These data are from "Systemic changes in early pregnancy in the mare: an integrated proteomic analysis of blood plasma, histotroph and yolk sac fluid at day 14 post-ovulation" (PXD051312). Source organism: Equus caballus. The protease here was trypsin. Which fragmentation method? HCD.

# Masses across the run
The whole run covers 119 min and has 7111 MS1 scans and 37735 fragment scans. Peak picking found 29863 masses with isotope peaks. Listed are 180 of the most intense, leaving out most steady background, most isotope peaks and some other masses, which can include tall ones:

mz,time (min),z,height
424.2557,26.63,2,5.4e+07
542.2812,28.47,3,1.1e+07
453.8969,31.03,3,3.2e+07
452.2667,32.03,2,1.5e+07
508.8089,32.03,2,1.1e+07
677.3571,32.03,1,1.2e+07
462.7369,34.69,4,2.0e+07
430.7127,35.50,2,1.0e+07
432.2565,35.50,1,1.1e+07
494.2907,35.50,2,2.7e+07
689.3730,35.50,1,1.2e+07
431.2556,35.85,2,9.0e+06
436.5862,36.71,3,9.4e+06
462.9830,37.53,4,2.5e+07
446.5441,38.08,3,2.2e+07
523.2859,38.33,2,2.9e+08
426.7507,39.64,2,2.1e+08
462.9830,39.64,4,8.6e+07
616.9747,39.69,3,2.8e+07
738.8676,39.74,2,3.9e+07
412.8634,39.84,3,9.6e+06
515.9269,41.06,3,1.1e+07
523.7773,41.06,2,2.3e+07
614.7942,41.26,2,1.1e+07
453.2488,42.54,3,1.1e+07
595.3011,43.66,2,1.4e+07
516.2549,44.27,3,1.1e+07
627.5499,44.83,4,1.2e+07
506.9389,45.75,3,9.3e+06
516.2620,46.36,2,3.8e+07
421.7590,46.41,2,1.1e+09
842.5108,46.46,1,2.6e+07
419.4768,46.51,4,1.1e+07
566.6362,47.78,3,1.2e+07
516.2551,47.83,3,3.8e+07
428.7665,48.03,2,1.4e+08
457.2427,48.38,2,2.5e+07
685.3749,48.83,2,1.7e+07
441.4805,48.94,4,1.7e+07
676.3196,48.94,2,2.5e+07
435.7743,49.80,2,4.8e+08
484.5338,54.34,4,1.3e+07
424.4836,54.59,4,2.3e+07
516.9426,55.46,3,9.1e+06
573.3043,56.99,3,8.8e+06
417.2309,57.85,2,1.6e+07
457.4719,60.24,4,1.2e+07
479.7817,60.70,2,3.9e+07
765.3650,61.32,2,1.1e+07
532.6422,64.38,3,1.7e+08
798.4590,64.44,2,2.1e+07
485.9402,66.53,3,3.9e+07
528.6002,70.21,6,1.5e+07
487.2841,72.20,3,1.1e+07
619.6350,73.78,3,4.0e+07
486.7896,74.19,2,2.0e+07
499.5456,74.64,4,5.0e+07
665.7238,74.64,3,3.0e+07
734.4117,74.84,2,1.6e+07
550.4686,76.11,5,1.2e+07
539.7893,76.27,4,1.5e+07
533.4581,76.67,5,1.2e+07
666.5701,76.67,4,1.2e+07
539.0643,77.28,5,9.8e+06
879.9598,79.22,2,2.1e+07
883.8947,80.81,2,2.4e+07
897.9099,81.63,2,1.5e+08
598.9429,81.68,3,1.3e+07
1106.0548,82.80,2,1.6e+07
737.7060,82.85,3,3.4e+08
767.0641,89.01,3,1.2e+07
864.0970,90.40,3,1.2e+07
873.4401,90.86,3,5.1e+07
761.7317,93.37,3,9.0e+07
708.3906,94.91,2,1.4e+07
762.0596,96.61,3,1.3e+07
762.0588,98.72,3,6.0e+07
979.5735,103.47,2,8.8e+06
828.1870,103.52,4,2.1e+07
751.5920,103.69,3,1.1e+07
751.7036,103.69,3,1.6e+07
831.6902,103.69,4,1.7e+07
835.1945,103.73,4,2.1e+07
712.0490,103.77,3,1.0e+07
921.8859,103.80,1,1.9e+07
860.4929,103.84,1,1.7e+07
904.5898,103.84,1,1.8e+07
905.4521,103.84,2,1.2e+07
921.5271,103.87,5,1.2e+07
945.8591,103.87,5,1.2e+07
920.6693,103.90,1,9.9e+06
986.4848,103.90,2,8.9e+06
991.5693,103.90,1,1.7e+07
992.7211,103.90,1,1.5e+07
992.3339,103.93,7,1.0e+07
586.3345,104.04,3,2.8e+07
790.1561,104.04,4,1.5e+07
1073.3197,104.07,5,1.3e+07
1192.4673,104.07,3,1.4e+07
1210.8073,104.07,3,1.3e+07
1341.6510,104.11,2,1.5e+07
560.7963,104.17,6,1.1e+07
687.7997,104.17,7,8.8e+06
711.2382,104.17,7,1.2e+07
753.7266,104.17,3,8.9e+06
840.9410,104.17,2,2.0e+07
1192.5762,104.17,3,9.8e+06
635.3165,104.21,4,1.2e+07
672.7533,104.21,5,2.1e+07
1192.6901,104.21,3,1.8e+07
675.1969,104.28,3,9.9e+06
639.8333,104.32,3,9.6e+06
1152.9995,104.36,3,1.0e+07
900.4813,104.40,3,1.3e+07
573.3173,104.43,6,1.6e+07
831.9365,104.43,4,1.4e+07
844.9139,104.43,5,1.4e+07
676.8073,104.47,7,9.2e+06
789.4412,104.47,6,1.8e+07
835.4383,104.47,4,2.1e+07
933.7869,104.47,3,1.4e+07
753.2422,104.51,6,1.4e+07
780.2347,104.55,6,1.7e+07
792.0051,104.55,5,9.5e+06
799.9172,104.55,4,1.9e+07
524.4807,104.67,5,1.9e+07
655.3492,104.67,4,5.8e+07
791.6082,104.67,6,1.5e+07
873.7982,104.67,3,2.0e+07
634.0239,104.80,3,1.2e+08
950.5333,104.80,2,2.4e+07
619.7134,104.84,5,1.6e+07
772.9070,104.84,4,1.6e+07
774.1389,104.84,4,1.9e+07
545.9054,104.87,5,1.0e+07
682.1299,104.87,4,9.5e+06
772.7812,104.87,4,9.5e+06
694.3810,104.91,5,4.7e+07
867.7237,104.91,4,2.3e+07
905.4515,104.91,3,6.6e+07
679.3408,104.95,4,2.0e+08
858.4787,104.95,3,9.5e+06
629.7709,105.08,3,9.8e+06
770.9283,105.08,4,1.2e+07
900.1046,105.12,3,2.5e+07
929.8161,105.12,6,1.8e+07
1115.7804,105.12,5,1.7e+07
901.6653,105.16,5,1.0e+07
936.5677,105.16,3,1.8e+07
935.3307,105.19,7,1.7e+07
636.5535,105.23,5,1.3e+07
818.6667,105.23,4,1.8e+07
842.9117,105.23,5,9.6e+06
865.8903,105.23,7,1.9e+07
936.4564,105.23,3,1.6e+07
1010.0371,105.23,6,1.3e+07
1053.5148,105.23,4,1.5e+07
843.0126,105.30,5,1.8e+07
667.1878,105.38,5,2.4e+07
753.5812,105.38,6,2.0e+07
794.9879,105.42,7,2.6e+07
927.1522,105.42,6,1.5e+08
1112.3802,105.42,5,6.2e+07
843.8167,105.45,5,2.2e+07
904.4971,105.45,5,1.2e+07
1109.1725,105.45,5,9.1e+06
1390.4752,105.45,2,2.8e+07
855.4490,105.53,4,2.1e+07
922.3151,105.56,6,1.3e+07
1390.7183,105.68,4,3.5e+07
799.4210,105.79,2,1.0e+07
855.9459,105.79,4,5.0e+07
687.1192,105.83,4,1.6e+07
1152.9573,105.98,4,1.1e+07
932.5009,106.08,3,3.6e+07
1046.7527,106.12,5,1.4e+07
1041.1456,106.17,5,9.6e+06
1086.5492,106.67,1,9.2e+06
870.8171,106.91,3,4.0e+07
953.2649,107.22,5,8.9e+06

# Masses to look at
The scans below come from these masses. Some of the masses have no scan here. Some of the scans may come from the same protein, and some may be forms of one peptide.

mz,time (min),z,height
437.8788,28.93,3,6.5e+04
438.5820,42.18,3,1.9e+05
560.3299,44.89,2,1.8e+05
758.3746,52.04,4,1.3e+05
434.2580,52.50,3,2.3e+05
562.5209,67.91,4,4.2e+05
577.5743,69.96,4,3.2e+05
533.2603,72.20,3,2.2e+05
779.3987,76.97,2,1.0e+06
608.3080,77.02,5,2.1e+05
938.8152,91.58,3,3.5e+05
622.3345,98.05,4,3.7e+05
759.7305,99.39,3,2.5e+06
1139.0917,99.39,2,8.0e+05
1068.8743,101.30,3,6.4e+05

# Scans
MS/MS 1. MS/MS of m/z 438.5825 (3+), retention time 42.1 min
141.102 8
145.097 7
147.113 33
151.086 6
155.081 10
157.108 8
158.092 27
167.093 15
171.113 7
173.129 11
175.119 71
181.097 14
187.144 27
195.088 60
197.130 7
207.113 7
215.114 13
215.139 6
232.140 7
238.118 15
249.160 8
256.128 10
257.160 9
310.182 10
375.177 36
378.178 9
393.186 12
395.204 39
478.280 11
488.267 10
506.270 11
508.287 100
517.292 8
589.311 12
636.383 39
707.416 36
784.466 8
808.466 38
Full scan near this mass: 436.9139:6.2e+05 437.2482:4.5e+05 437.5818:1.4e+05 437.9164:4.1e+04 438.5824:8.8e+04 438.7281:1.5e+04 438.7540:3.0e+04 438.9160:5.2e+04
Peak annotations: 175.12 [y1 +R]; 232.14 [y2 +G]; 395.20 [y3 +Y]; 508.29 [y4 +L]; 636.38 [y5 +K]; 707.42 [y6 +A]; 808.47 [y7 +T]; 195.09 [b2 +HG]; 393.19 [b4 +PT]; 506.27 [b5 +I]; 157.11 [y1-H2O]; 158.09 [y1-NH3]; 215.11 [y2-NH3]; 378.18 [y3-NH3]; 310.18 [y5-NH3++]; 375.18 [b4-H2O]; 488.27 [b5-H2O]; 589.31 [b6-H2O]; 167.09 [a2]; 478.28 [a5]; 155.08 [internal GP]; 187.14 [internal TI-CO]; 197.13 [internal TI-H2O]; 215.14 [internal TI]; 238.12 [internal GPT-H2O]; 256.13 [internal GPT]
Matches:
  HGPTITAKLYGR 0.99

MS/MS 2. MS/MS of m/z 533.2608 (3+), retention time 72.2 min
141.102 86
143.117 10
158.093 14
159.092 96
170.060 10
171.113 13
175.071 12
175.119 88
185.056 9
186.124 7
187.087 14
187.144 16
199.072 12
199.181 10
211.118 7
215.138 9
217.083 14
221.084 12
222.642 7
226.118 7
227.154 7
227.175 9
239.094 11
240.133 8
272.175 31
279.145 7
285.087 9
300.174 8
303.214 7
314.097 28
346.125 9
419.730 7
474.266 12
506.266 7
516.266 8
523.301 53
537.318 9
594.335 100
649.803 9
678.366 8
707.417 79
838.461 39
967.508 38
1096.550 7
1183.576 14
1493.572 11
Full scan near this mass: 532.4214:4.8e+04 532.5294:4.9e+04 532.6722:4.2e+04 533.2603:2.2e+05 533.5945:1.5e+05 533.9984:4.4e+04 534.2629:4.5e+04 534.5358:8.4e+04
Peak annotations: 175.12 [y1 +R]; 303.21 [y2 +K]; 523.30 [y4 +GY]; 594.34 [y5 +A]; 707.42 [y6 +L]; 838.46 [y7 +M]; 419.73 [y7++]; 967.51 [y8 +E]; 1096.55 [y9 +E]; 1183.58 [y10 +S]; 649.80 [y11++ +D]; 300.17 [b2 +IW]; 158.09 [y1-NH3]; 506.27 [y4-NH3]; 272.18 [a2]; 199.07 [internal SE-H2O]; 217.08 [internal SE]; 346.13 [internal SEE]; 159.09 [imm W]
Matches:
  IWDSEEMLAGYKR 0.99

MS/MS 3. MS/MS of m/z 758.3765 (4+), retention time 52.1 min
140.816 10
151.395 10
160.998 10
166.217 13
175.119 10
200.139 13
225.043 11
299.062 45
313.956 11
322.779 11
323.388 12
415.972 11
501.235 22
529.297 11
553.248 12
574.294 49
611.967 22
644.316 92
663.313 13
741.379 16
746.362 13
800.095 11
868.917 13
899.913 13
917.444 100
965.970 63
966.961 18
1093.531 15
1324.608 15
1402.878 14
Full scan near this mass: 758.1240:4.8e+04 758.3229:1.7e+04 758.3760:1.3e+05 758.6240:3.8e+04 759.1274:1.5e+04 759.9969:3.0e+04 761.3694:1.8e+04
Peak annotations: 175.12 [y1 +R]; 574.29 [y6]; 501.24 [y11++]; 1324.61 [y14 +PPE]; 868.92 [y17++ +QQR]; 917.44 [y18++ +P]; 611.97 [y18+++]; 965.97 [y19++ +P]; 644.32 [y19+++]; 200.14 [b2 +AK]; 529.30 [b5 +VET]
Matches:
  AKVETPPMSASPPQQRPPEPGTGDSAGPSR isolated at M+1 0.90

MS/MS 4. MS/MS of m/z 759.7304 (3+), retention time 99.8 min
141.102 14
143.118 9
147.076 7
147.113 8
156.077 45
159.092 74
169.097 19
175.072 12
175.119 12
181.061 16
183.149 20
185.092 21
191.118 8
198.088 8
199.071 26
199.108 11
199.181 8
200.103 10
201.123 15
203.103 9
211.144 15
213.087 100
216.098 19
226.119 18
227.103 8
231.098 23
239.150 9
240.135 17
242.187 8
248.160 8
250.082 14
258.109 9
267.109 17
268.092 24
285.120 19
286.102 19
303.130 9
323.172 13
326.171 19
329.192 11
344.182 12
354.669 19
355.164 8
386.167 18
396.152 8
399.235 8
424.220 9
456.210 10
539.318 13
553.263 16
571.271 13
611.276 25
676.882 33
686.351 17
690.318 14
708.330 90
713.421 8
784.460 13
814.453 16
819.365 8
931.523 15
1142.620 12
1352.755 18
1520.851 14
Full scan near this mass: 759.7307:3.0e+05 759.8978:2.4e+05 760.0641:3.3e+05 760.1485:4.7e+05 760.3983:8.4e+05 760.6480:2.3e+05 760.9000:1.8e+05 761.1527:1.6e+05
Peak annotations: 147.11 [y1 +K]; 248.16 [y2 +T]; 686.35 [y5 +FQY]; 814.45 [y6 +K]; 1142.62 [y9 +TNL]; 1352.76 [y11 +PL]; 676.88 [y11++]; 1520.85 [y13 +PA]; 199.07 [b2-H2O]; 286.10 [b3-H2O]
Matches:
  [+42.0106]-SSSQPDIPAPLTNLKFQYTK 0.90

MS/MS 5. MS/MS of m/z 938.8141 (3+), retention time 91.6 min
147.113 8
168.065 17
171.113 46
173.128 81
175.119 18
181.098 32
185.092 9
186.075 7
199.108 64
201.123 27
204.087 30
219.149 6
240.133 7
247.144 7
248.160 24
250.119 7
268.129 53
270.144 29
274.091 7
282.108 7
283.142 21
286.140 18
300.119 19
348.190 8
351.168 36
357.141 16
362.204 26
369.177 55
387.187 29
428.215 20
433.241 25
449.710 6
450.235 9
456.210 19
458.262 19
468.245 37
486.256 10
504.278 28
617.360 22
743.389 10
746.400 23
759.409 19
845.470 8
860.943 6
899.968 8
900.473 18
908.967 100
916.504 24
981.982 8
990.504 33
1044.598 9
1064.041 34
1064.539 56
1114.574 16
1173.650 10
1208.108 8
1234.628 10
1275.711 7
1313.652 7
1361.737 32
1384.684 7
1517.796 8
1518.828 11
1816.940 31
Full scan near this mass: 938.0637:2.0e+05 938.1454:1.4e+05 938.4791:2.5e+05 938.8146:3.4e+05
Peak annotations: 147.11 [y1 +K]; 248.16 [y2 +T]; 362.20 [y3 +N]; 433.24 [y4 +A]; 504.28 [y5 +A]; 617.36 [y6 +L]; 746.40 [y7 +E]; 845.47 [y8 +V]; 916.50 [y9 +A]; 1044.60 [y10 +K]; 1173.65 [y11 +E]; 1361.74 [y13 +ST]; 1517.80 [y15 +GV]; 759.41 [y15++]; 1816.94 [y18 +PSD]; 908.97 [y18++]; 990.50 [y19++ +Y]; 1064.04 [y20++ +F]; 201.12 [b2 +SI]; 486.26 [b5 +PTS]; 899.97 [y18-H2O++]; 981.98 [y19-NH3++]; 468.25 [b5-H2O]; 173.13 [a2]; 458.26 [a5]; 171.11 [internal AV]; 181.10 [internal PT-H2O]; 185.09 [internal PS]; 199.11 [internal PT]; 219.15 [internal VF-CO]; 247.14 [internal VF]; 268.13 [internal PTS-H2O]; 282.11 [internal PSD-H2O]; 286.14 [internal PTS]; 300.12 [internal PSD]; 348.19 [internal TVF]; 357.14 [internal PSDG]; 387.19 [internal PTST]; 456.21 [internal PSDGV]; 900.47 [y18-H2O++ isotope]; 1064.54 [y20++ isotope]
Matches:
  SIPTSTVFYPSDGVSTEKAVELAANTK isolated at M+2 0.98

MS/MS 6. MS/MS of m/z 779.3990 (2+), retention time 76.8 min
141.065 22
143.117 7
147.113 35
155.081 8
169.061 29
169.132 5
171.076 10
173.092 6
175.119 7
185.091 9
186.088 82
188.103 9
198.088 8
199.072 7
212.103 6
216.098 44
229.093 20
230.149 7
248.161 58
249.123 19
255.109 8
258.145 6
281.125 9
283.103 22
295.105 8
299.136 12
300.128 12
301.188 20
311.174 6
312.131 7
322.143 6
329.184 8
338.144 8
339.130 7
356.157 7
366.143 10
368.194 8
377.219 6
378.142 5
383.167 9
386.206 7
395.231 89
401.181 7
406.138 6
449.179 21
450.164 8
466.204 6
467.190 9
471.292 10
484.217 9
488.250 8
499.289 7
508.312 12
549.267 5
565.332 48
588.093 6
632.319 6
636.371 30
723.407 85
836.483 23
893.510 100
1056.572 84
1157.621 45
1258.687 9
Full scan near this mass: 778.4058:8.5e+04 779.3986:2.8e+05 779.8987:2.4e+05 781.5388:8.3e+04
Peak annotations: 147.11 [y1 +K]; 248.16 [y2 +T]; 395.23 [y3 +F]; 508.31 [y4 +I]; 565.33 [y5 +G]; 636.37 [y6 +A]; 723.41 [y7 +S]; 836.48 [y8 +L]; 893.51 [y9 +G]; 1056.57 [y10 +Y]; 1157.62 [y11 +T]; 186.09 [b2 +AN]; 300.13 [b3 +N]; 401.18 [b4 +T]; 230.15 [y2-H2O]; 377.22 [y3-H2O]; 169.06 [b2-NH3]; 283.10 [b3-NH3]; 383.17 [b4-H2O]; 484.22 [b5-H2O]; 188.10 [internal NT-CO]; 198.09 [internal NT-H2O]; 216.10 [internal NT]; 229.09 [internal NN]; 249.12 [internal FT]; 258.15 [internal GLS]; 322.14 [internal TYG]; 329.18 [internal GLSA]
Matches:
  ANNTTYGLSAGIFTK 0.99

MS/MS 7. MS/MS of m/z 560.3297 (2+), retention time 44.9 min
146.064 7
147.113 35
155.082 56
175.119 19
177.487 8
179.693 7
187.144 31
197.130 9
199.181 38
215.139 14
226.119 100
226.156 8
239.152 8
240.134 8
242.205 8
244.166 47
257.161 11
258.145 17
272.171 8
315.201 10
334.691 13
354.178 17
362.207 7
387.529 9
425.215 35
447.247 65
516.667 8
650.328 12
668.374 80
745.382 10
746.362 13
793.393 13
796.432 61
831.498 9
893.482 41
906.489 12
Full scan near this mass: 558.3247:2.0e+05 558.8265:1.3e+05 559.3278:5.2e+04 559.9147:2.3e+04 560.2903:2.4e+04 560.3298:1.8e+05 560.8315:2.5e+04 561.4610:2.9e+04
Peak annotations: 147.11 [y1 +K]; 244.17 [y2 +P]; 315.20 [y3 +A]; 668.37 [y6 +PQQ]; 334.69 [y6++]; 796.43 [y8 +GA]; 893.48 [y9 +P]; 447.25 [y9++]; 226.16 [y2-H2O]; 199.18 [a2]; 155.08 [internal PG]; 226.12 [internal PQ]; 354.18 [internal PQQ]; 425.22 [internal APQQ]
Matches:
  LLPGAPQQAPK 0.99

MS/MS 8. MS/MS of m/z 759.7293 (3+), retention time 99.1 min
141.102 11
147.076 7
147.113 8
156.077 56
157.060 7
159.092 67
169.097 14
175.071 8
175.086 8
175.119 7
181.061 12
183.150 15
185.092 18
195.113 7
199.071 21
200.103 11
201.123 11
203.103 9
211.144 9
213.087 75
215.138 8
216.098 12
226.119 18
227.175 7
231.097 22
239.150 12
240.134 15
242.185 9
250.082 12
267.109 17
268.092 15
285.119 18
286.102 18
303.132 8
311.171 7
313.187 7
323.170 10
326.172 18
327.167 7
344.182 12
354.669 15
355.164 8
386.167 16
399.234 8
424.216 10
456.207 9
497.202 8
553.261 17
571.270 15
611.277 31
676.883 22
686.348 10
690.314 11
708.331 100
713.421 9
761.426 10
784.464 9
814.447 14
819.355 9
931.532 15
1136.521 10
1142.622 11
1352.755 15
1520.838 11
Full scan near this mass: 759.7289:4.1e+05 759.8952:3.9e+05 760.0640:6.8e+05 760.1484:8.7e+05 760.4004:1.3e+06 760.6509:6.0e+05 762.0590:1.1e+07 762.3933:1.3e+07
Same precursor as scan 4. Shared peaks include scan 4's y1, y5, y6, y9, y11, y11++ and y13.
Peak annotations: 147.11 [y1 +K]; 686.35 [y5]; 814.45 [y6 +K]; 1142.62 [y9 +TNL]; 1352.76 [y11 +PL]; 676.88 [y11++]; 1520.84 [y13 +PA]; 199.07 [b2-H2O]; 286.10 [b3-H2O]
Matches:
  [+42.0106]-SSSQPDIPAPLTNLKFQYTK 0.90

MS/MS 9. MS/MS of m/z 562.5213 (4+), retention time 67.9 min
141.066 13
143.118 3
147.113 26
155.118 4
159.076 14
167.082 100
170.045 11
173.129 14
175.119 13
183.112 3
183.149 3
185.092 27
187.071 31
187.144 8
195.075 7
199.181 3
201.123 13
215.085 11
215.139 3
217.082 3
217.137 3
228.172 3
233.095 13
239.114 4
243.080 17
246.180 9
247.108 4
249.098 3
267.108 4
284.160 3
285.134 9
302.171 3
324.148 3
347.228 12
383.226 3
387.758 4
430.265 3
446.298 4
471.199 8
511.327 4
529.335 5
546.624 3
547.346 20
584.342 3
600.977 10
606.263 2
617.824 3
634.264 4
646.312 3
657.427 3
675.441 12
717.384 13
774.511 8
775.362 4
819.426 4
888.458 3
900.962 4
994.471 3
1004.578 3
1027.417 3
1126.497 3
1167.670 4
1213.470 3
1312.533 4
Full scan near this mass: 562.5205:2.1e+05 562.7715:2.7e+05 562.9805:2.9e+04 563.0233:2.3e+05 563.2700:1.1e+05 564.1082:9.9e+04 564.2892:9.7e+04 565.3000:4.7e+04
Peak annotations: 147.11 [y1 +K]; 246.18 [y2 +V]; 347.23 [y3 +T]; 446.30 [y4 +V]; 547.35 [y5 +T]; 675.44 [y6 +K]; 774.51 [y7 +V]; 387.76 [y7++]; 1167.67 [y10 +YTE]; 584.34 [y10++]; 717.38 [y12++ +HE]; 819.43 [y14++ +GF]; 546.62 [y14+++]; 900.96 [y15++ +Y]; 600.98 [y15+++]; 228.17 [y2-H2O]; 215.14 [y4-NH3++]; 529.34 [y5-H2O]; 657.43 [y6-H2O]; 243.08 [b2-H2O]; 233.10 [a2]; 284.16 [internal TVT-H2O]; 302.17 [internal TVT]; 430.27 [internal KTVT]; 471.20 [internal GFHE]
Matches:
  EMGEYGFHEYTEVKTVTVK 0.99

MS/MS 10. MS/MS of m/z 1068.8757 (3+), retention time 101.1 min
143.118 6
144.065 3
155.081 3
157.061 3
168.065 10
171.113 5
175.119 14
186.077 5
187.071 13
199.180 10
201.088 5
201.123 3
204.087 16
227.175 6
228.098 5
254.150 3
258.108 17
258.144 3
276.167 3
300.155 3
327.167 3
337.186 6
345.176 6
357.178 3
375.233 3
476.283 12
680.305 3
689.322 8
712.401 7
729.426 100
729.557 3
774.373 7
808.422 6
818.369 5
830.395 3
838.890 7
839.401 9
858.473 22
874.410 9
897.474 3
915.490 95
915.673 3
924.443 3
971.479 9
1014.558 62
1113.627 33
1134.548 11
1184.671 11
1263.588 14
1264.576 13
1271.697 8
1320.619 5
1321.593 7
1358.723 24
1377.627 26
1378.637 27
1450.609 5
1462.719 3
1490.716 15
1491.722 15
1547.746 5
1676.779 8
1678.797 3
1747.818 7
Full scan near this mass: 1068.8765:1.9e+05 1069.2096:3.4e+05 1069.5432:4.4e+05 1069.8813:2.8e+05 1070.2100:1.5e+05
Peak annotations: 175.12 [y1 +R]; 276.17 [y2 +T]; 375.23 [y3 +V]; 476.28 [y4 +T]; 729.43 [y7 +PGV]; 858.47 [y8 +E]; 915.49 [y9 +G]; 1014.56 [y10 +V]; 1113.63 [y11 +V]; 1184.67 [y12 +A]; 1271.70 [y13 +S]; 1358.72 [y14 +S]; 227.18 [b2 +IL]; 808.42 [b7]; 971.48 [b8 +Y]; 1134.55 [b9 +Y]; 1263.59 [b10 +E]; 1320.62 [b11 +G]; 1377.63 [b12 +G]; 689.32 [b12++]; 1490.72 [b13 +I]; 1547.75 [b14 +G]; 774.37 [b14++]; 1676.78 [b15 +E]; 838.89 [b15++]; 1747.82 [b16 +A]; 874.41 [b16++]; 712.40 [y7-NH3]; 897.47 [y9-H2O]; 199.18 [a2]; 1462.72 [a13]; 143.12 [internal GI-CO]; 155.08 [internal PG]; 171.11 [internal GI]; 187.07 [internal EG]; 201.09 [internal EA]; 201.12 [internal TV]; 254.15 [internal PGV]; 258.11 [internal GEA]; 258.14 [internal AVS]; 300.16 [internal IGE]; 345.18 [internal AVSS]; 357.18 [internal EGGI]; 1378.64 [b12 isotope]; 1491.72 [b13 isotope]
Matches:
  ILTVEDHYYEGGIGEAVSSAVVGEPGVTVTR 0.99

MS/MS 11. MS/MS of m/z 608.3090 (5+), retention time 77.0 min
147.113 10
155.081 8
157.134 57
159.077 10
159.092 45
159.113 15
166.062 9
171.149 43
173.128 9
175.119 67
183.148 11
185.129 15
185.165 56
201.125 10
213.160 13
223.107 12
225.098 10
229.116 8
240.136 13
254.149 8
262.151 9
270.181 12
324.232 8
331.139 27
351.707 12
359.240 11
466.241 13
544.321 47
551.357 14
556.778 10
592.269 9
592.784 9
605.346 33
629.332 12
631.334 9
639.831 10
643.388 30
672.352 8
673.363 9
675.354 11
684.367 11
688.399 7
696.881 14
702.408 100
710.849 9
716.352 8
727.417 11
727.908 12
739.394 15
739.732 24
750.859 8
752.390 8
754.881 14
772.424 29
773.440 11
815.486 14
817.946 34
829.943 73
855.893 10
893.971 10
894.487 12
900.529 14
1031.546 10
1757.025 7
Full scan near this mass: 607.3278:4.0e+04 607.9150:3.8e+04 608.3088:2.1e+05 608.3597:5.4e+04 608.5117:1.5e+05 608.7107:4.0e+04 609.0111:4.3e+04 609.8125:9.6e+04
Peak annotations: 175.12 [y1 +R]; 359.24 [y3 +AI]; 544.32 [y5 +GQ]; 643.39 [y6 +V]; 772.42 [y7 +E]; 900.53 [y8 +K]; 629.33 [y11++ +NNE]; 185.13 [b2 +LA]; 639.83 [b12-H2O++]; 675.35 [b13-H2O++]; 157.13 [a2]
Matches:
  LAIDAGFRHIDSAYSYNNEKEVGQAIR 0.90

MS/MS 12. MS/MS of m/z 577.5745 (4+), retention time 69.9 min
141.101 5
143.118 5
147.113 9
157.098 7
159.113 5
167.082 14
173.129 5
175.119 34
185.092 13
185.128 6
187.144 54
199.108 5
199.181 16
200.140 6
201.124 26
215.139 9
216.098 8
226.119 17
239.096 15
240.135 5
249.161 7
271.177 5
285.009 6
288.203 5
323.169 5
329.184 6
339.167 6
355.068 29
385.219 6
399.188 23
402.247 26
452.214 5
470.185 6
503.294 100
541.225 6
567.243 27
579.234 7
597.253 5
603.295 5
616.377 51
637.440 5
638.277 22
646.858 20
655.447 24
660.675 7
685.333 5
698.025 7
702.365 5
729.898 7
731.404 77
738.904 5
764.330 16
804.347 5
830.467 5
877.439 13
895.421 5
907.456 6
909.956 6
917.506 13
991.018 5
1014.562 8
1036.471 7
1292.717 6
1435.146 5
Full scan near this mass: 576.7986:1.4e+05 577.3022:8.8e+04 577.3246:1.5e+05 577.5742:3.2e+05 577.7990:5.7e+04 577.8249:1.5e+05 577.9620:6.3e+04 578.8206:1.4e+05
Peak annotations: 175.12 [y1 +R]; 288.20 [y2 +I]; 402.25 [y3 +N]; 503.29 [y4 +T]; 616.38 [y5 +I]; 731.40 [y6 +N[+0.9840]]; 830.47 [y7 +V]; 917.51 [y8 +S]; 1014.56 [y9 +P]; 655.45 [b6]; 1292.72 [b12]; 646.86 [b12++]; 738.90 [b14++ +PS]; 271.18 [y2-NH3]; 385.22 [y3-NH3]; 637.44 [b6-H2O]; 729.90 [b14-H2O++]; 157.10 [internal PS-CO]; 167.08 [internal PS-H2O]; 185.09 [internal PS]; 185.13 [internal LA]; 187.14 [internal IT-CO]; 199.11 [internal TP]; 215.14 [internal IT]; 216.10 [internal TN]; 226.12 [internal PQ]; 323.17 [internal PPQ]; 329.18 [internal ITN]; 399.19 [internal PSVN[+0.9840]]; 452.21 [internal PPQE]; 470.19 [internal PQED]; 541.23 [internal PQEDA]; 567.24 [internal PPQED]; 638.28 [internal PPQEDA]
Matches:
  KKILATPPQEDAPSVN[+0.9840]ITNIR isolated at M+1 0.90

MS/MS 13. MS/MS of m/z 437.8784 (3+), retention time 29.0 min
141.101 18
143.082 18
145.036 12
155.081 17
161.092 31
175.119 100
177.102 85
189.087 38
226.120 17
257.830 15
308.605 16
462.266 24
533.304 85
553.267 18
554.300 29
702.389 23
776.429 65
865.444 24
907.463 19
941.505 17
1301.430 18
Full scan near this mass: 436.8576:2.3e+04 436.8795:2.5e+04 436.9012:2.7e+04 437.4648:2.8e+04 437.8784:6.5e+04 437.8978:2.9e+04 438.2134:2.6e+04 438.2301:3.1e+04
Peak annotations: 175.12 [y1 +R]; 462.27 [y4 +SLS]; 533.30 [y5 +A]; 776.43 [y7 +DK]; 907.46 [y8 +M]; 189.09 [b2 +TS]; 553.27 [y10-H2O++]; 161.09 [a2]
Matches:
  TSESMDKASLSR 0.99

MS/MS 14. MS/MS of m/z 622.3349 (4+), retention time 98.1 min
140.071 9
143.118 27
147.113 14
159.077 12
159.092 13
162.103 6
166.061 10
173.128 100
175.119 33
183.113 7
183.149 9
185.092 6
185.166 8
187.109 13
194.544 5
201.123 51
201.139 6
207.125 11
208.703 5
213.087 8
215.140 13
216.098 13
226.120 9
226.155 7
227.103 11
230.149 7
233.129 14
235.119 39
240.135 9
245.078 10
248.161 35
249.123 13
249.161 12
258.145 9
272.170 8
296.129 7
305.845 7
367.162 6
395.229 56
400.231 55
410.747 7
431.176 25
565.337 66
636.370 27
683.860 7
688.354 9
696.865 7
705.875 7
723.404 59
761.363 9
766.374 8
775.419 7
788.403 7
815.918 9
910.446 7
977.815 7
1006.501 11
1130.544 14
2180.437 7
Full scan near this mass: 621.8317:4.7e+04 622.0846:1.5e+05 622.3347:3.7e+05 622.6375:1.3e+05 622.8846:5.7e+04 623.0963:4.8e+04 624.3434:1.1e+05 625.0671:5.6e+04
Peak annotations: 147.11 [y1 +K]; 248.16 [y2 +T]; 395.23 [y3 +F]; 565.34 [y5 +GI]; 636.37 [y6 +A]; 723.40 [y7 +S]; 201.12 [b2 +SL]; 431.18 [b4 +DD]; 230.15 [y2-H2O]; 183.11 [b2-H2O]; 705.88 [b13-H2O++]; 815.92 [b15-H2O++]; 173.13 [a2]; 159.08 [internal SA]; 216.10 [internal NT]; 240.14 [internal GLS-H2O]; 249.12 [internal FT]; 258.15 [internal GLS]
Matches:
  SLDDVIKRANNTTYGLSAGIFTK isolated at M+2 0.90

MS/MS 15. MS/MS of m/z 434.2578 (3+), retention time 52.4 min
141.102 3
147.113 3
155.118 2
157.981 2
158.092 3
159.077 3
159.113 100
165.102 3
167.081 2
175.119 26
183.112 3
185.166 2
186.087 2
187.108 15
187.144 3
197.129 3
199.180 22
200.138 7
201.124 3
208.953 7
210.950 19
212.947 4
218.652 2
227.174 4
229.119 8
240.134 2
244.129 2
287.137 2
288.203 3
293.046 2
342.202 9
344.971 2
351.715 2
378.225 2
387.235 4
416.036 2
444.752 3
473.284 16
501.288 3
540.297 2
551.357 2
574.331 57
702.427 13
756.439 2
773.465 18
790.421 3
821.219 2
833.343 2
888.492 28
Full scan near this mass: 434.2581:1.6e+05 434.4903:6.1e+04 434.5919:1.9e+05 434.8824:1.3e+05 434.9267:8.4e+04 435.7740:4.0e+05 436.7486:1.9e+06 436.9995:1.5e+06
Peak annotations: 175.12 [y1 +R]; 288.20 [y2 +L]; 473.28 [y4 +GQ]; 574.33 [y5 +T]; 702.43 [y6 +K]; 351.72 [y6++]; 773.47 [y7 +A]; 387.24 [y7++]; 888.49 [y8 +D]; 444.75 [y8++]; 501.29 [y9++ +L]; 187.11 [b2 +SV]; 158.09 [y1-NH3]; 756.44 [y7-NH3]; 159.11 [a2]; 159.08 [internal TG]; 186.09 [internal GQ]; 199.18 [internal LL-CO]; 200.14 [internal AK]; 201.12 [internal LD-CO]; 227.17 [internal LL]; 229.12 [internal LD]; 287.14 [internal TGQ]; 342.20 [internal LLD]
Matches:
  SVLLDAKTGQLR 0.99

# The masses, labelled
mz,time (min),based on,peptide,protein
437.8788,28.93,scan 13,TSESMDKASLSR,DSG2
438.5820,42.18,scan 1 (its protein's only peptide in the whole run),HGPTITAKLYGR,AMBP (rests on one peptide)
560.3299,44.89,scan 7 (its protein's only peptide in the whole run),LLPGAPQQAPK,SYNJ2 (rests on one peptide)
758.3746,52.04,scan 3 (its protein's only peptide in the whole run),AKVETPPMSASPPQQRPPEPGTGDSAGPSR isolated at M+1,TSC22D4 (rests on one peptide)
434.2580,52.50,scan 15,SVLLDAKTGQLR,PLBD2
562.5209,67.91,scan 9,EMGEYGFHEYTEVKTVTVK,ALDH1A1
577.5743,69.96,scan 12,KKILATPPQEDAPSVN[+0.9840]ITNIR isolated at M+1,TKT
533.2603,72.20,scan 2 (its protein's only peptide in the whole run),IWDSEEMLAGYKR,NARS1 (rests on one peptide)
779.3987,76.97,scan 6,ANNTTYGLSAGIFTK,ALDH1A1
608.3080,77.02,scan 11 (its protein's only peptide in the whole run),LAIDAGFRHIDSAYSYNNEKEVGQAIR,PGFS (rests on one peptide)
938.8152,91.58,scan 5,SIPTSTVFYPSDGVSTEKAVELAANTK isolated at M+2,TKT
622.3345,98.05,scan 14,SLDDVIKRANNTTYGLSAGIFTK isolated at M+2,ALDH1A1
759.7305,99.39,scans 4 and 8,[+42.0106]-SSSQPDIPAPLTNLKFQYTK,ALDH1A1
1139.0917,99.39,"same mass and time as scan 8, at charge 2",[+42.0106]-SSSQPDIPAPLTNLKFQYTK,ALDH1A1
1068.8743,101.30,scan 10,ILTVEDHYYEGGIGEAVSSAVVGEPGVTVTR,TKT

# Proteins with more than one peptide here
- Scans 4, 6, 8, 9 and 14: 4 peptides of aldehyde dehydrogenase (NAD(+)) (ALDH1A1, A0A3Q2HFL4). These scans cover residues 32-51, 442-464 and 506-524 of its 530 residues.
- Scans 5, 10 and 12: 3 peptides of transketolase (TKT, A0A9L0RPM9). These scans cover residues 272-292, 429-455 and 546-576 of its 613 residues.